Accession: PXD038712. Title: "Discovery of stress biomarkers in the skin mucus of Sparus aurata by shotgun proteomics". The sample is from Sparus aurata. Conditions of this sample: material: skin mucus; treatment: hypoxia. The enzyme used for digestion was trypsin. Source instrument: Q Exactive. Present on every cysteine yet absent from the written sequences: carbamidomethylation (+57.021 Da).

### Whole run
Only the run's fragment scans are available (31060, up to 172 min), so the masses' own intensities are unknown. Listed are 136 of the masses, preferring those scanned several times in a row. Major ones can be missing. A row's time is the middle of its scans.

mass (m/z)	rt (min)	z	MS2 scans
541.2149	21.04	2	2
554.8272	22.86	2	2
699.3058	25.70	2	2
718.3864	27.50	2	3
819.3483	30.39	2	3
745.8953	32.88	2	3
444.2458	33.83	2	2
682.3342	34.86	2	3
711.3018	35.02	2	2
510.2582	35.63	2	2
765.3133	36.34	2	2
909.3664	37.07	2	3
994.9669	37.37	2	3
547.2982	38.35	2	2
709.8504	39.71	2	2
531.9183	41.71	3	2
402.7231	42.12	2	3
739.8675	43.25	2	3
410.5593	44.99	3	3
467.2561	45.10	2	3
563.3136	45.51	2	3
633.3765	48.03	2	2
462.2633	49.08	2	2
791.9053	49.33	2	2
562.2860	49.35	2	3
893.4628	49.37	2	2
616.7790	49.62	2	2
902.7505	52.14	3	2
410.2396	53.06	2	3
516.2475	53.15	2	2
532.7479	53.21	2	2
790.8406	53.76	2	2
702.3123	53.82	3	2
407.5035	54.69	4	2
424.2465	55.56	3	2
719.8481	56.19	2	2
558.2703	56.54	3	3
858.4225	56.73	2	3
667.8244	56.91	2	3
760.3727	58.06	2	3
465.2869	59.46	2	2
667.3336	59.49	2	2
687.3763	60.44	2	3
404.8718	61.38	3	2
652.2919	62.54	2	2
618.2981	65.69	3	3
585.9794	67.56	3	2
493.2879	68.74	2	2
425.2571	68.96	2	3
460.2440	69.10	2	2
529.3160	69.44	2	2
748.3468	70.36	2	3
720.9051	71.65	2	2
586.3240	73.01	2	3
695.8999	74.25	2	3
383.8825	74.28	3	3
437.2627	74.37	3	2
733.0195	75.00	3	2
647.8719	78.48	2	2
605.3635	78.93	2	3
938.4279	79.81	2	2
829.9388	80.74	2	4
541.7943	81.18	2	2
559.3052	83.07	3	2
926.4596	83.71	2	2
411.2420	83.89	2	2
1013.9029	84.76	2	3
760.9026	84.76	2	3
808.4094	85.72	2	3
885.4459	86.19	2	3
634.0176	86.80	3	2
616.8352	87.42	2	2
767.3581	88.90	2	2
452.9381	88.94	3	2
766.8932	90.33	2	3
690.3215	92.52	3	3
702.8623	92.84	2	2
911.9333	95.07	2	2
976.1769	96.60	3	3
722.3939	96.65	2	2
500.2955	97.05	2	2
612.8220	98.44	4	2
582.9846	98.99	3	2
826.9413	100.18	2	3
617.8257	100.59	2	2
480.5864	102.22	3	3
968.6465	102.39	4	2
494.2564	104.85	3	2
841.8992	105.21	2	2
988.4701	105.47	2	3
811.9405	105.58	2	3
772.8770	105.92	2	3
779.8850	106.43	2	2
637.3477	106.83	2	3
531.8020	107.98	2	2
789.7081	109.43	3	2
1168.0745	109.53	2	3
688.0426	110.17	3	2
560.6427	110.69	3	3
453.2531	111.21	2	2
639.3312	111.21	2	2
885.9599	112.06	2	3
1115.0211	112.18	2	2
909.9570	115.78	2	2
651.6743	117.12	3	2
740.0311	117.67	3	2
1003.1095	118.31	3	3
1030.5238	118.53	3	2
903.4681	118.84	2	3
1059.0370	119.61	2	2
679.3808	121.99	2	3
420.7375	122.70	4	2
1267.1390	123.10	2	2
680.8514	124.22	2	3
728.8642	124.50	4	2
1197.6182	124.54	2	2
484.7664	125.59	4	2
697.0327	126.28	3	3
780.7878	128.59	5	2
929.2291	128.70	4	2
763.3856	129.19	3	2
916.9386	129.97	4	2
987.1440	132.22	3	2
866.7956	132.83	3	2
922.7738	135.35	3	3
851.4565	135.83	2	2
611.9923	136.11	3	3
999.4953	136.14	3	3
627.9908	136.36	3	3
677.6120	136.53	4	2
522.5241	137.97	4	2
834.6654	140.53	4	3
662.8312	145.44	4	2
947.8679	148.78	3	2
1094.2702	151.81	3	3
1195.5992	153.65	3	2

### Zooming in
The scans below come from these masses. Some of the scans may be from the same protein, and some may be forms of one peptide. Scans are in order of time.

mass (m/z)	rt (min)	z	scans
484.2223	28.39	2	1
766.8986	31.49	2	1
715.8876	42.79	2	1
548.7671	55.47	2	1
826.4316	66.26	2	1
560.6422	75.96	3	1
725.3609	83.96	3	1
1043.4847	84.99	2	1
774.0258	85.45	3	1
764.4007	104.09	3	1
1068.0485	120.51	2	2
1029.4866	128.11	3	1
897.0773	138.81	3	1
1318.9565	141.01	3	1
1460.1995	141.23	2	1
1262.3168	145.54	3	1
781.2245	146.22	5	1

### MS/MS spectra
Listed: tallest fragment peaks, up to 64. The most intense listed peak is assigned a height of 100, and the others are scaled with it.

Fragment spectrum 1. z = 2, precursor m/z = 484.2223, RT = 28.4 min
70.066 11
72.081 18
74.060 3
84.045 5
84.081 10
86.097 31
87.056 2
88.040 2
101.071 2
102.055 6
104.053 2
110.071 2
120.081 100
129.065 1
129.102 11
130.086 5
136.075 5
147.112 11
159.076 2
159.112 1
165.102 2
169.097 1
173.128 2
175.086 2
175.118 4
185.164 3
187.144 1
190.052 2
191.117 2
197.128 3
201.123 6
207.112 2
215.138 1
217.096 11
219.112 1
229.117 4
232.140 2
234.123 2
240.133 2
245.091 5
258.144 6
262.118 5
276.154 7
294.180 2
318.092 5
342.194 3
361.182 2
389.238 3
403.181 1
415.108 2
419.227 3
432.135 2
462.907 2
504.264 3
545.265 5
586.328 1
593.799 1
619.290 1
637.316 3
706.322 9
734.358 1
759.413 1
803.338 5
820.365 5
Peak annotations: y1 147.112, y2 276.154, y3 389.238, y4 504.264, y5 619.290, y6 706.322, y7 820.365, b2 262.118, y1-H2O 129.102, y1-NH3 130.086, y2-H2O 258.144, y7-NH3 803.338, b2-NH3 245.091, a2 234.123, int. DI-CO 201.123, int. DI 229.117, int. SDD 318.092, int. NSDD 432.135, imm. E-H2O 84.045, imm. K-NH3 84.081, imm. L/I 86.097, imm. N 87.056, imm. D 88.040, imm. E 102.055, imm. F 120.081
ID: FNSDDIEK, 0.99
From: Mesencephalic astrocyte-derived neurotrophic factor (MANF, A0A671W811)

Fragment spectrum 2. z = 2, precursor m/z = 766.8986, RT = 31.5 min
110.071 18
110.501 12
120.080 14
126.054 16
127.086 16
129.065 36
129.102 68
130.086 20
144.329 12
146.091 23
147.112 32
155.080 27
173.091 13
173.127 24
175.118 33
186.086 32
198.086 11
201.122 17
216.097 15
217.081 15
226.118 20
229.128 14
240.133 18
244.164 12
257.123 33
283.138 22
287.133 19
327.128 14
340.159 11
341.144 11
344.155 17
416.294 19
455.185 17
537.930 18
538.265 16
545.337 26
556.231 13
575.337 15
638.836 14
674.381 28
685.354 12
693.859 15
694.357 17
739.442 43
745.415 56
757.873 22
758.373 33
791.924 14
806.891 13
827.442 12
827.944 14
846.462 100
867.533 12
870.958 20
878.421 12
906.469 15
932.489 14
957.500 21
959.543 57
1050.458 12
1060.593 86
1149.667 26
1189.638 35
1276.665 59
Peak annotations: y1 147.112, y3 416.294, y4 545.337, y5 674.381, y6 745.415, y7 846.462, y8 959.543, y9 1060.593, y10 1189.638, y11 1276.665, y11++ 638.836, b2 129.065, b3 257.123, b4 344.155, y1-H2O 129.102, y1-NH3 130.086, y12-H2O++ 693.859, y12-NH3++ 694.357, b4-NH3 327.128, b5-H2O 455.185, b6-H2O 556.231, a3 229.128, int. TA-H2O 155.080, int. TA 173.091, int. GQ 186.086, int. QS-H2O 198.086, int. QS 216.097, int. SE 217.081
ID: AGQSETLTAEELRK, 0.99
From: ubiquitinyl hydrolase 1 (ATXN3, A0A671W4T9)

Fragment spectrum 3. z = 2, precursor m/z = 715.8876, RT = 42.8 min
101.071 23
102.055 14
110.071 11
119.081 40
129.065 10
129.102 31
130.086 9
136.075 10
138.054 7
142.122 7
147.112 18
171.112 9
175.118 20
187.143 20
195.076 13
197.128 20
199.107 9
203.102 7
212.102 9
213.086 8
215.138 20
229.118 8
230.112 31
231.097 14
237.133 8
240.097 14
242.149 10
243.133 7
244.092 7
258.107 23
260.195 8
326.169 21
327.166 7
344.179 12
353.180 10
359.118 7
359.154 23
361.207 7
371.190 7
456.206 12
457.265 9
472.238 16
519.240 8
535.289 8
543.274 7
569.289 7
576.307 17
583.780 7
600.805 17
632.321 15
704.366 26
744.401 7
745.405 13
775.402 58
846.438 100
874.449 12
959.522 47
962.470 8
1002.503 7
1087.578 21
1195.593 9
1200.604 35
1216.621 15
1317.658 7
Peak annotations: y1 175.118, y5 576.307, y6 704.366, y7 775.402, y8 846.438, y9 959.522, y10 1087.578, y11 1216.621, y12 1317.658, b2 215.138, b3 344.179, b4 472.238, y10-H2O++ 535.289, b2-H2O 197.128, b3-H2O 326.169, a2 187.143, int. TE-CO 203.102, int. TE-H2O 213.086, int. EQ-CO 230.112, int. TE 231.097, int. EQ-H2O 240.097, int. QL 242.149, int. EQ 258.107, int. EQL-H2O 353.180, int. TEQ 359.154, int. EQL 371.190, imm. Q 101.071, imm. E 102.055
ID: ITEQLAAQNSSLR, 0.90
From: B-TFIID TATA-box binding protein associated factor 1 (BTAF1, A0A671V446)

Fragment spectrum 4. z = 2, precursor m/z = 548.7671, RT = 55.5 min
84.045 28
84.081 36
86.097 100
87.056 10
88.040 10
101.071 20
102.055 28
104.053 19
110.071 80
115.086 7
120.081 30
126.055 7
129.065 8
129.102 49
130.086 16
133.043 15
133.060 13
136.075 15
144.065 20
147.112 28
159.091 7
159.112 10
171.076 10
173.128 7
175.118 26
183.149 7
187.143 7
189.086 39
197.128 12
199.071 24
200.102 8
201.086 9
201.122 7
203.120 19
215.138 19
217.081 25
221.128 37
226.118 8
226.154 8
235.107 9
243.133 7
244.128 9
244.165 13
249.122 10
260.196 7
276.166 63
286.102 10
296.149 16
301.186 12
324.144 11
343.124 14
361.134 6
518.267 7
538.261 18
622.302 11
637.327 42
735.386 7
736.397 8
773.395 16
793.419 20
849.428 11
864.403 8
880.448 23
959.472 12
Peak annotations: y1 175.118, y2 276.166, y4 538.261, y5 637.327, y6 736.397, y7 793.419, y8 880.448, b2 217.081, b4 361.134, b2-H2O 199.071, b3-H2O 286.102, b4-H2O 343.124, a1 88.040, a2 189.086, int. SGV-H2O 226.118, int. SGV 244.128, imm. F 120.081
ID: DTSGVVFDTR, 0.99
From: Spermatogenesis-associated serine-rich protein 2-like (spats2, A0A671U430)

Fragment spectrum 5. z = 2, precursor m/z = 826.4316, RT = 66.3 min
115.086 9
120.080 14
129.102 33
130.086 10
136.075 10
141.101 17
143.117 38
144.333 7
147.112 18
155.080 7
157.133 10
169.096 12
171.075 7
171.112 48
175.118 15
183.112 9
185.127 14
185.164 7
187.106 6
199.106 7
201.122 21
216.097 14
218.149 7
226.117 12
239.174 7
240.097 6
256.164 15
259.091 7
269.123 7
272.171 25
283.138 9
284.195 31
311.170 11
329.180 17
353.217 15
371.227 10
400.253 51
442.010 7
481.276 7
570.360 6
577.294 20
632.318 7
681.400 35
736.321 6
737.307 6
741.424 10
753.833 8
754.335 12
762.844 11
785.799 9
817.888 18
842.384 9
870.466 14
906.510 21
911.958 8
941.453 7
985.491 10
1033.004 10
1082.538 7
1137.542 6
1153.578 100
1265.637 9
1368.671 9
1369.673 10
Peak annotations: y1 147.112, y4 400.253, y6 570.360, y8 741.424, y9 870.466, y10 985.491, y12 1153.578, y12++ 577.294, y14 1368.671, b2 171.112, b3 284.195, b4 371.227, y1-H2O 129.102, y1-NH3 130.086, y13-H2O++ 632.318, b4-H2O 353.217, b5-H2O 481.276, a2 143.117, int. PA-CO 141.101, int. PG 155.080, int. PA 169.096, int. IS-H2O 183.112, int. IS 201.122, int. SQ 216.097, int. QP 226.117, int. ISQ-H2O 311.170, int. ISQ 329.180, y14 iso1 1369.673
ID: AVISQPADEGNGLPGVK, 0.90
From: Chromosome 19 open reading frame 47 (C19orf47, A0A671VY59)

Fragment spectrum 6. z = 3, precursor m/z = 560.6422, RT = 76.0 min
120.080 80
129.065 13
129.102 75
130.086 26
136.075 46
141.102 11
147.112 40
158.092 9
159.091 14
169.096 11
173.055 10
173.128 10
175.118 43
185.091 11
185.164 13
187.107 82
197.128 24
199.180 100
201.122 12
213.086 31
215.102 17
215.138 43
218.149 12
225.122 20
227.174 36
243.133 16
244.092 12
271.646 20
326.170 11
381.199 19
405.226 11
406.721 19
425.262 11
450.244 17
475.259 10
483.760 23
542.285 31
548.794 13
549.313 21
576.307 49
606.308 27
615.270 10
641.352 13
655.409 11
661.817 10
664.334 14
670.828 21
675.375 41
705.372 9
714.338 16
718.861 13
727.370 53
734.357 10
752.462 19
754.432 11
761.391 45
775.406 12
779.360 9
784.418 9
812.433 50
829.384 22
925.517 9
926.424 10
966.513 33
Peak annotations: y1 175.118, y5 475.259, y6 576.307, y7 675.375, y8 812.433, y8++ 406.721, y9 925.517, y11++ 548.794, y12++ 606.308, y13++ 670.828, y14++ 727.370, b2 227.174, b6 641.352, y1-NH3 158.092, y13-H2O++ 661.817, y14-NH3++ 718.861, y15-NH3++ 775.406, a2 199.180
ID: IILEDGNLHVTSGVGR, 0.99
From: Dihydropyrimidinase like 3 (dpysl3, A0A671Y1D7)

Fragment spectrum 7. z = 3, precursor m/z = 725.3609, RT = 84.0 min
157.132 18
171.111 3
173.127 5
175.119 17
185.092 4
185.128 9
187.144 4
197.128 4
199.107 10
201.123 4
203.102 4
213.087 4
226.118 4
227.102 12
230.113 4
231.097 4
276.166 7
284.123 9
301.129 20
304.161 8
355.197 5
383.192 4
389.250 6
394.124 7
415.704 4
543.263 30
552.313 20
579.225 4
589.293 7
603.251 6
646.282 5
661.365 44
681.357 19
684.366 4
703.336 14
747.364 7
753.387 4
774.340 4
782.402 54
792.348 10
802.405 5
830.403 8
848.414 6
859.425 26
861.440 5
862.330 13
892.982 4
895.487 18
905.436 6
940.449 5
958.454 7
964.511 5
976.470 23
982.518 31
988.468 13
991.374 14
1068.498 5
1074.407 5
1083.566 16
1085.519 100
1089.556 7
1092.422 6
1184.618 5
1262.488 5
Peak annotations: y1 175.119, y2 304.161, y5 589.293, y6 703.336, y7 802.405, y8 859.425, y9 988.468, y10 1085.519, y10++ 543.263, b2 185.128, b7 747.364, b8 848.414, b9 976.470, b10 1089.556, y10-NH3 1068.498, b8-H2O 830.403, b8-H2O++ 415.704, b9-H2O 958.454, a2 157.132, int. IG 171.111, int. PE-CO 199.107, int. PE 227.102, int. TQ 230.113, int. PEG 284.123, int. PEGV 383.192
ID: AIGKDDFTQIPEGVNGVEER, 0.99
From: Dihydropyrimidinase like 3 (dpysl3, A0A671Y1D7)
Further peaks fit a co-eluting peptide: YHSSQSGDETTSLTEYLTR, charge 3, m/z 725.67; its peaks: y2 276.166, b2 301.129, y3 389.250, y4 552.313, b5 603.251, y5 681.357, y6 782.402, b8 862.330, y7 895.487, y8 982.518, b9 991.374, y9 1083.566, b10 1092.422, y10 1184.618

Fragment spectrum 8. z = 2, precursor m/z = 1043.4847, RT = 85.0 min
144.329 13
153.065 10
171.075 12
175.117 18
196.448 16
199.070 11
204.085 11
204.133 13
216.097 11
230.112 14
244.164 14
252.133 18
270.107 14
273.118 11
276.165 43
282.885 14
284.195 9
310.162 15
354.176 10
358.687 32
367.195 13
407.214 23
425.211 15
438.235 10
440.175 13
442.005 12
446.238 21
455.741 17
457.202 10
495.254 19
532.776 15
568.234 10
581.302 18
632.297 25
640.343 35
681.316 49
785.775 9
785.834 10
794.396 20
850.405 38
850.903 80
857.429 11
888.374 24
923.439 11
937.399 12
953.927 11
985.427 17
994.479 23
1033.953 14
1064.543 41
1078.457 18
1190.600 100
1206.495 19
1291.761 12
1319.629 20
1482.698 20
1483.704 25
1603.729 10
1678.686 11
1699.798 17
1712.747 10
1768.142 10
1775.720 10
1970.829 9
Peak annotations: y2 204.133, y3 367.195, y4 438.235, y5 495.254, y7 681.316, y8 794.396, y9 923.439, y10 994.479, y12 1190.600, y13 1319.629, y14 1482.698, b2-H2O 199.070, b3-H2O 270.107, y14 iso1 1483.704
ID: ESASTQYEPVAEIGEGAYGK, 0.99
From: cyclin-dependent kinase (CDK6, A0A671TN83)

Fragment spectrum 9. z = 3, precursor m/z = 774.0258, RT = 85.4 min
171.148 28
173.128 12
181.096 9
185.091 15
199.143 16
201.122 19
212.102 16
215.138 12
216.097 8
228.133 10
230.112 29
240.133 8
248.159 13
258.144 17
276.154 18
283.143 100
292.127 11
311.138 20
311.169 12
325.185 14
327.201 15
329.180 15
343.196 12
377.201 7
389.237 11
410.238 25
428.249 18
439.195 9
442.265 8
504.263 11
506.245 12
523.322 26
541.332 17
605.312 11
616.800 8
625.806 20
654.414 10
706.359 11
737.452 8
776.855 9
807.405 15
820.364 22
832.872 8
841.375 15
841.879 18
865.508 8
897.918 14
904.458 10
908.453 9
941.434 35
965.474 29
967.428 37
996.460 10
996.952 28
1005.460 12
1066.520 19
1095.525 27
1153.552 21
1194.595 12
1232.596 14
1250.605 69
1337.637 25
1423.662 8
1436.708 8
Relative to scan 1, the neutral mass is about 1352.63 Da heavier. Shared peaks include that scan's y2, y3, y4 and y7.
Peak annotations: y2 276.154, y3 389.237, y4 504.263, y7 820.364, y8 967.428, y9 1095.525, y10 1194.595, y12 1423.662, y13++ 776.855, y14++ 841.375, y15++ 897.918, y16++ 941.434, y17++ 1005.460, b2 311.138, b3 439.195, y2-H2O 258.144, y17-H2O++ 996.460, y17-NH3++ 996.952, a2 283.143, int. QSL-H2O 311.169, int. QSL 329.180, int. DVK 343.196, y14++ iso1 841.879
ID: FYQSLEENDVKFNSDDIEK, 0.99
From: Mesencephalic astrocyte-derived neurotrophic factor (MANF, A0A671W811)

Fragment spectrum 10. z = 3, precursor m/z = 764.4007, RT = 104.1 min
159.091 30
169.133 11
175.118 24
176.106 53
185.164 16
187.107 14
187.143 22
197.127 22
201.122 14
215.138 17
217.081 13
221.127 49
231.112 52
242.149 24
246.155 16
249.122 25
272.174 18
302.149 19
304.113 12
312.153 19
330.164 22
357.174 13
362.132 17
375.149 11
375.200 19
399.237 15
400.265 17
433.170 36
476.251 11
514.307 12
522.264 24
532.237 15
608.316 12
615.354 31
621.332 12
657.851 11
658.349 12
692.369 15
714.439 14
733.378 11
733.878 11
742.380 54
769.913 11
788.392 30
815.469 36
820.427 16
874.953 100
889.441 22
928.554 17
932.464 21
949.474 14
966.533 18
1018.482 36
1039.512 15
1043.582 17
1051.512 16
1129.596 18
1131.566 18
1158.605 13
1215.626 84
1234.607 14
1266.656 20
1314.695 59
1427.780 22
Peak annotations: y1 175.118, y3 400.265, y4 514.307, y5 615.354, y7 815.469, y8 928.554, y9 1043.582, y10 1158.605, y11 1215.626, y11++ 608.316, y12 1314.695, y12++ 657.851, y13 1427.780, b2 249.122, y7-H2O++ 399.237, y14-NH3++ 769.913, b2-H2O 231.112, b3-H2O 302.149, a2 221.127, int. STD 304.113, int. TDI-H2O 312.153, int. TDI 330.164, int. DIQ 357.174, int. ASTD 375.149, y12++ iso1 658.349
ID: FTASTDIQIVGDDLTVTNPKR, 0.99
From: Beta-enolase (ENO3, A0A671TWN1)

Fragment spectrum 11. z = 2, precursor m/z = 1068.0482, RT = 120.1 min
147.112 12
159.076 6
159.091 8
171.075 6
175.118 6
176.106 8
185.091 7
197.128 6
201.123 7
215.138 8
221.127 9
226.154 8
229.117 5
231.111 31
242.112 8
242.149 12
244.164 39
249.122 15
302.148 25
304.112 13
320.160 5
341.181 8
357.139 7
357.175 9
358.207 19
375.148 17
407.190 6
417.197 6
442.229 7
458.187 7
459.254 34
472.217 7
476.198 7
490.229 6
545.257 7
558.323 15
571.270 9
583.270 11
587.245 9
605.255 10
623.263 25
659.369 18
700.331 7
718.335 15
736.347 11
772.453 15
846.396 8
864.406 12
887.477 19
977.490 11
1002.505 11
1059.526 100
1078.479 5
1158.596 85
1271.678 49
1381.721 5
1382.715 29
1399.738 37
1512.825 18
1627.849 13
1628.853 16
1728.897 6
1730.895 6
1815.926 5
Compared with scan 10, this peptide measures about 156.10 Da lighter. The peaks in common include that scan's b2. Moved by the same mass: scan 10's y3 to 244.164 (y2 here), y4 to 358.207 (y3 here), y5 to 459.254 (y4 here), y7 to 659.369 (y6 here), y8 to 772.453 (y7 here).
Peak annotations: y1 147.112, y2 244.164, y3 358.207, y4 459.254, y5 558.323, y6 659.369, y7 772.453, y8 887.477, y9 1002.505, y10 1059.526, y11 1158.596, y12 1271.678, y13 1399.738, y14 1512.825, y15 1627.849, y16 1728.897, y17 1815.926, b2 249.122, b3 320.160, b4 407.190, b6 623.263, b7 736.347, b8 864.406, b9 977.490, y2-H2O 226.154, y3-NH3 341.181, y4-NH3 442.229, y13-H2O 1381.721, y13-NH3 1382.715, b2-H2O 231.111, b3-H2O 302.148, b5-H2O 490.229, b6-H2O 605.255, b7-H2O 718.335, b8-H2O 846.396, a2 221.127, int. AS 159.076, int. LT-H2O 197.128, int. TV 201.123, int. LT 215.138, int. DI 229.117, int. IQ 242.149, int. STD 304.112, int. DIQ 357.175, int. ASTD 375.148, int. STDI 417.197, y15 iso1 1628.853
ID: FTASTDIQIVGDDLTVTNPK, 0.99
From: Beta-enolase (ENO3, A0A671TWN1)

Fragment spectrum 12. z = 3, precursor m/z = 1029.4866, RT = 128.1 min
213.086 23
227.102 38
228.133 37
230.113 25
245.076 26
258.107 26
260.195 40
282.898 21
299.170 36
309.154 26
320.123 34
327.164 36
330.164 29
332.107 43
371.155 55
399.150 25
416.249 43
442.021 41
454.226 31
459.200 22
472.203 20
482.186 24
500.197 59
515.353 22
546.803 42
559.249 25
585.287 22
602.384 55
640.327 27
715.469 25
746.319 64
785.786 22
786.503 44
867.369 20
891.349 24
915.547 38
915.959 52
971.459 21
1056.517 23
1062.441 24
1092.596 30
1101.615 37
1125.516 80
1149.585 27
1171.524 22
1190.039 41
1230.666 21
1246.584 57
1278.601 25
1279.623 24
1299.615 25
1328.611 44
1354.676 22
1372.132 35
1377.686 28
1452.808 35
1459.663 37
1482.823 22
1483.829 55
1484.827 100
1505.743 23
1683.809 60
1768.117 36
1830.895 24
Peak annotations: y2 260.195, y5 515.353, y6 602.384, y7 715.469, y8 786.503, y9 915.547, y11 1101.615, y12 1230.666, y20++ 1125.516, y21++ 1190.039, y22++ 1246.584, b4-H2O 327.164
ID: GLSSSYLEPDRYDDEEEGEEAISLAAIK, 0.90
From: RNA polymerase-associated protein LEO1 (LEO1, A0A671XV57)

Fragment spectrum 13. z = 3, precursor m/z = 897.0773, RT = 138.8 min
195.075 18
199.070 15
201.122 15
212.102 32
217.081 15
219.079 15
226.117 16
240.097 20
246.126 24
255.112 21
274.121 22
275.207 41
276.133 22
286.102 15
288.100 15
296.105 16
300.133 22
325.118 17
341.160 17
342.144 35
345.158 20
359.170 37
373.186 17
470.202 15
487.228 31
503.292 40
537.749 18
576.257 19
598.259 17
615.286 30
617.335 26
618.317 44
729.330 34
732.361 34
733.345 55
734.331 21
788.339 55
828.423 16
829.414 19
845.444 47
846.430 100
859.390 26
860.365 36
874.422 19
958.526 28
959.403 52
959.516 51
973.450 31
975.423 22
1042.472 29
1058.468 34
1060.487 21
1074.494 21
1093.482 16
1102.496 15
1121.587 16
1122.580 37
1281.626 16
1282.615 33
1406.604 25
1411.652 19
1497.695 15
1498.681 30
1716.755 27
Peak annotations: y2 275.207, y5 503.292, y6 617.335, y7 732.361, y8 845.444, y9 958.526, y10 1121.587, y11 1281.626, y13 1497.695, b2 212.102, b3 359.170, b4 487.228, b5 615.286, b6 729.330, b7 860.365, b8 973.450, b9 1060.487, y8-NH3 828.423, b2-NH3 195.075, b3-H2O 341.160, b3-NH3 342.144, b4-NH3 470.202, b5-NH3 598.259, b9-H2O 1042.472, int. PFQ 373.186, y10 iso1 1122.580
ID: NPFQQNMLSMSECYILDNGGNKK with an M+1 precursor, 0.90
From: Scinderin like a (scinla, A0A671V0U3)

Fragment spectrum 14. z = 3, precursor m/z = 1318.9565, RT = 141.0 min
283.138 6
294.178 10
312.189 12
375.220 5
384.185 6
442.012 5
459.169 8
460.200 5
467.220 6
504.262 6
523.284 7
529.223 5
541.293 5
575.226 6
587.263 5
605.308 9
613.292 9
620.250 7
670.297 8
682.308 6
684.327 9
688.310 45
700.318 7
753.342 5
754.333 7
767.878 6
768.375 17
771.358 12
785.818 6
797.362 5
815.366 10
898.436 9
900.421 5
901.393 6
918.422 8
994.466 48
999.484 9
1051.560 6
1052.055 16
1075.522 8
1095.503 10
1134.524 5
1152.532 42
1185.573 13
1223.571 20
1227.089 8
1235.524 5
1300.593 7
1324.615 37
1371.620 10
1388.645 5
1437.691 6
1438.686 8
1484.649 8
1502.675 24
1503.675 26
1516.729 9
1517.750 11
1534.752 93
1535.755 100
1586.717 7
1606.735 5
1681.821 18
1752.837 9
Peak annotations: no ion series assigned
ID: unassigned

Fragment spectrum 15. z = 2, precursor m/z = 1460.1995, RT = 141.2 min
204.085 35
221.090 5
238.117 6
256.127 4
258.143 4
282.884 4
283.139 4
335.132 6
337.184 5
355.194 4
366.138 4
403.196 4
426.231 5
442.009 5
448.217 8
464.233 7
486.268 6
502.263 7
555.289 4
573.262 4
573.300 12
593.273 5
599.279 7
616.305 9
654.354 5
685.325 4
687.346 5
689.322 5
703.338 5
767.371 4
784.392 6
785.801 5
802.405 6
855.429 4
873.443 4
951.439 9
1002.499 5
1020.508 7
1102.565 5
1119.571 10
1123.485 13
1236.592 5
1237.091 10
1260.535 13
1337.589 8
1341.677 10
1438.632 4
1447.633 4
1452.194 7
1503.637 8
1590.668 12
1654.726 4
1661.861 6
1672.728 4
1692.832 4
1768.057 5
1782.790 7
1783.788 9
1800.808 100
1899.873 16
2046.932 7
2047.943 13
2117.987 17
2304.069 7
Peak annotations: y4 464.233, y5 593.273, y8 951.439, y10 1123.485, y11 1260.535, y13 1503.637, y14 1590.668, y16 1800.808, y17 1899.873, y18 2046.932, y19 2117.987, y21 2304.069, y23++ 1236.592, b4 448.217, b6 616.305, b7 703.338, b8 802.405, b9 873.443, b10 1020.508, b11 1119.571, y2-H2O 258.143, y6-NH3 689.322, y16-H2O 1782.790, y16-NH3 1783.788, b6-NH3 599.279, b7-H2O 685.325, b8-H2O 784.392, b9-H2O 855.429, b10-H2O 1002.499, b11-NH3 1102.565, int. GY 221.090, int. PAS-H2O 238.117, int. PAS 256.127, int. NPA 283.139, int. GYN 335.132, int. PASV 355.194, int. PASVA 426.231, int. PASVAF 573.300, y23++ iso1 1237.091, y18 iso1 2047.943
ID: IGYNPASVAFVPISGWHGDNMLETSEK, 0.99
From: Elongation factor 1-alpha (LOC115578802, A0A671YVJ2)

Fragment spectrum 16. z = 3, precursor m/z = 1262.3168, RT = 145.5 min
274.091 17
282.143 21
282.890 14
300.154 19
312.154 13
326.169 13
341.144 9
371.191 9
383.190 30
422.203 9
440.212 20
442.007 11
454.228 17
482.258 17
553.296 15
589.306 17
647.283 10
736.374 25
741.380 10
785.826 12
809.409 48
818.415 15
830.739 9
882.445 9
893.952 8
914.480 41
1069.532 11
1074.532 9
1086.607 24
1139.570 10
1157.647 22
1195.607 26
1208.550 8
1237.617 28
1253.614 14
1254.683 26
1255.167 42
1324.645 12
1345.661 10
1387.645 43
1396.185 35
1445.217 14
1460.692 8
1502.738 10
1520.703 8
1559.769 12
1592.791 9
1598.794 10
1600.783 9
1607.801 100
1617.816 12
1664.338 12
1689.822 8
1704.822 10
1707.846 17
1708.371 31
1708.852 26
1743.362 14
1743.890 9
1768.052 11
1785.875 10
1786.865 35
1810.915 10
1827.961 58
Peak annotations: y10 1195.607, y14 1617.816, y14++ 809.409, y16 1827.961, y16++ 914.480, y20++ 1139.570, y22++ 1237.617, y26++ 1445.217, y27++ 1502.738, y29++ 1607.801, y30++ 1664.338, y31++ 1707.846, y32++ 1743.362, b3 300.154, b4 371.191, y10-H2O++ 589.306, y14-NH3 1600.783, y16-NH3 1810.915, y29-H2O++ 1598.794, b3-H2O 282.143, b5-H2O 440.212, b6-H2O 553.296, int. PLD 326.169, int. PVMGFD 647.283
ID: EAVASLPLDVTSQPVMGFDPLPPLDSVTSYTRPER, 0.90
From: Transcription factor 25 (basic helix-loop-helix) (TCF25, A0A671UXK5)

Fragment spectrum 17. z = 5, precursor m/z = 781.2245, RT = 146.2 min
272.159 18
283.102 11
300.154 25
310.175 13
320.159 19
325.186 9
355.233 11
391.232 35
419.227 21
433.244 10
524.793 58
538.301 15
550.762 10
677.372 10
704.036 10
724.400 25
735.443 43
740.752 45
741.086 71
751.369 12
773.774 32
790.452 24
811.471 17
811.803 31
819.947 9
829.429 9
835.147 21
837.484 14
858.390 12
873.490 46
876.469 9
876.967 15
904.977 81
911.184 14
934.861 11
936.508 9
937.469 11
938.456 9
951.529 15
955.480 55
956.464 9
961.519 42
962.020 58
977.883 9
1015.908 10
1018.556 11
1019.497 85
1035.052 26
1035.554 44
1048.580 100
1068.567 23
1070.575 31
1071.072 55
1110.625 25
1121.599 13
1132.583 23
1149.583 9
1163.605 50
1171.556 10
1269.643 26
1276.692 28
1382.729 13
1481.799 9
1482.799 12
Peak annotations: y2 310.175, y12++ 735.443, y19++ 1110.625, y19+++ 740.752, y20+++ 773.774, y21+++ 811.471, y22+++ 835.147, y23+++ 873.490, y24+++ 911.184, y25+++ 934.861, y26+++ 977.883, b9 858.390, b12 1171.556, y3-H2O 391.232, b3-H2O 283.102, y19+++ iso1 741.086, y21+++ iso1 811.803
ID: EGNANGTTLLEALDAIVPPSRPTDKPLRLPLQDVYK, 0.90
From: Elongation factor 1-alpha (LOC115578802, A0A671YVJ2)

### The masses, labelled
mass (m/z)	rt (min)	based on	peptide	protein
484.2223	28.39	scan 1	FNSDDIEK	MANF
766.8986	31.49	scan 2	AGQSETLTAEELRK	ATXN3
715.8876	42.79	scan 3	ITEQLAAQNSSLR	BTAF1
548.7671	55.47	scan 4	DTSGVVFDTR	spats2
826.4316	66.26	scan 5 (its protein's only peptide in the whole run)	AVISQPADEGNGLPGVK	C19orf47 (rests on one peptide)
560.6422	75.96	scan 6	IILEDGNLHVTSGVGR	dpysl3
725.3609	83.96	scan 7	AIGKDDFTQIPEGVNGVEER	dpysl3
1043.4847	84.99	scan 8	ESASTQYEPVAEIGEGAYGK	CDK6
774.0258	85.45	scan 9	FYQSLEENDVKFNSDDIEK	MANF
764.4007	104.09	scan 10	FTASTDIQIVGDDLTVTNPKR	ENO3
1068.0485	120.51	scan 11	FTASTDIQIVGDDLTVTNPK	ENO3
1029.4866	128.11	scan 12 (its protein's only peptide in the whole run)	GLSSSYLEPDRYDDEEEGEEAISLAAIK	LEO1 (rests on one peptide)
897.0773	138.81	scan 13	NPFQQNMLSMSECYILDNGGNKK with an M+1 precursor	scinla
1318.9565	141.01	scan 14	unknown	-
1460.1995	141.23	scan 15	IGYNPASVAFVPISGWHGDNMLETSEK	Elongation factor 1-alpha (A0A671YVJ2)
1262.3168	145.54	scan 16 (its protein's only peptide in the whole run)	EAVASLPLDVTSQPVMGFDPLPPLDSVTSYTRPER	TCF25 (rests on one peptide)
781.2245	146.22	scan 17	EGNANGTTLLEALDAIVPPSRPTDKPLRLPLQDVYK	Elongation factor 1-alpha (A0A671YVJ2)

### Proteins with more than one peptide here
- Scans 1 and 9: 2 peptides of Mesencephalic astrocyte-derived neurotrophic factor (MANF, A0A671W811). These scans cover residues 38-56 of its 180 residues.
- Scans 6 and 7: 2 peptides of Dihydropyrimidinase like 3 (dpysl3, A0A671Y1D7). These scans cover residues 444-463 and 554-569 of its 677 residues.
- Scans 10 and 11: 2 peptides of Beta-enolase (ENO3, A0A671TWN1). These scans cover residues 235-255 of its 362 residues.
- Scans 15 and 17: 2 peptides of Elongation factor 1-alpha (LOC115578802, A0A671YVJ2). These scans cover residues 181-207 and 220-255 of its 462 residues.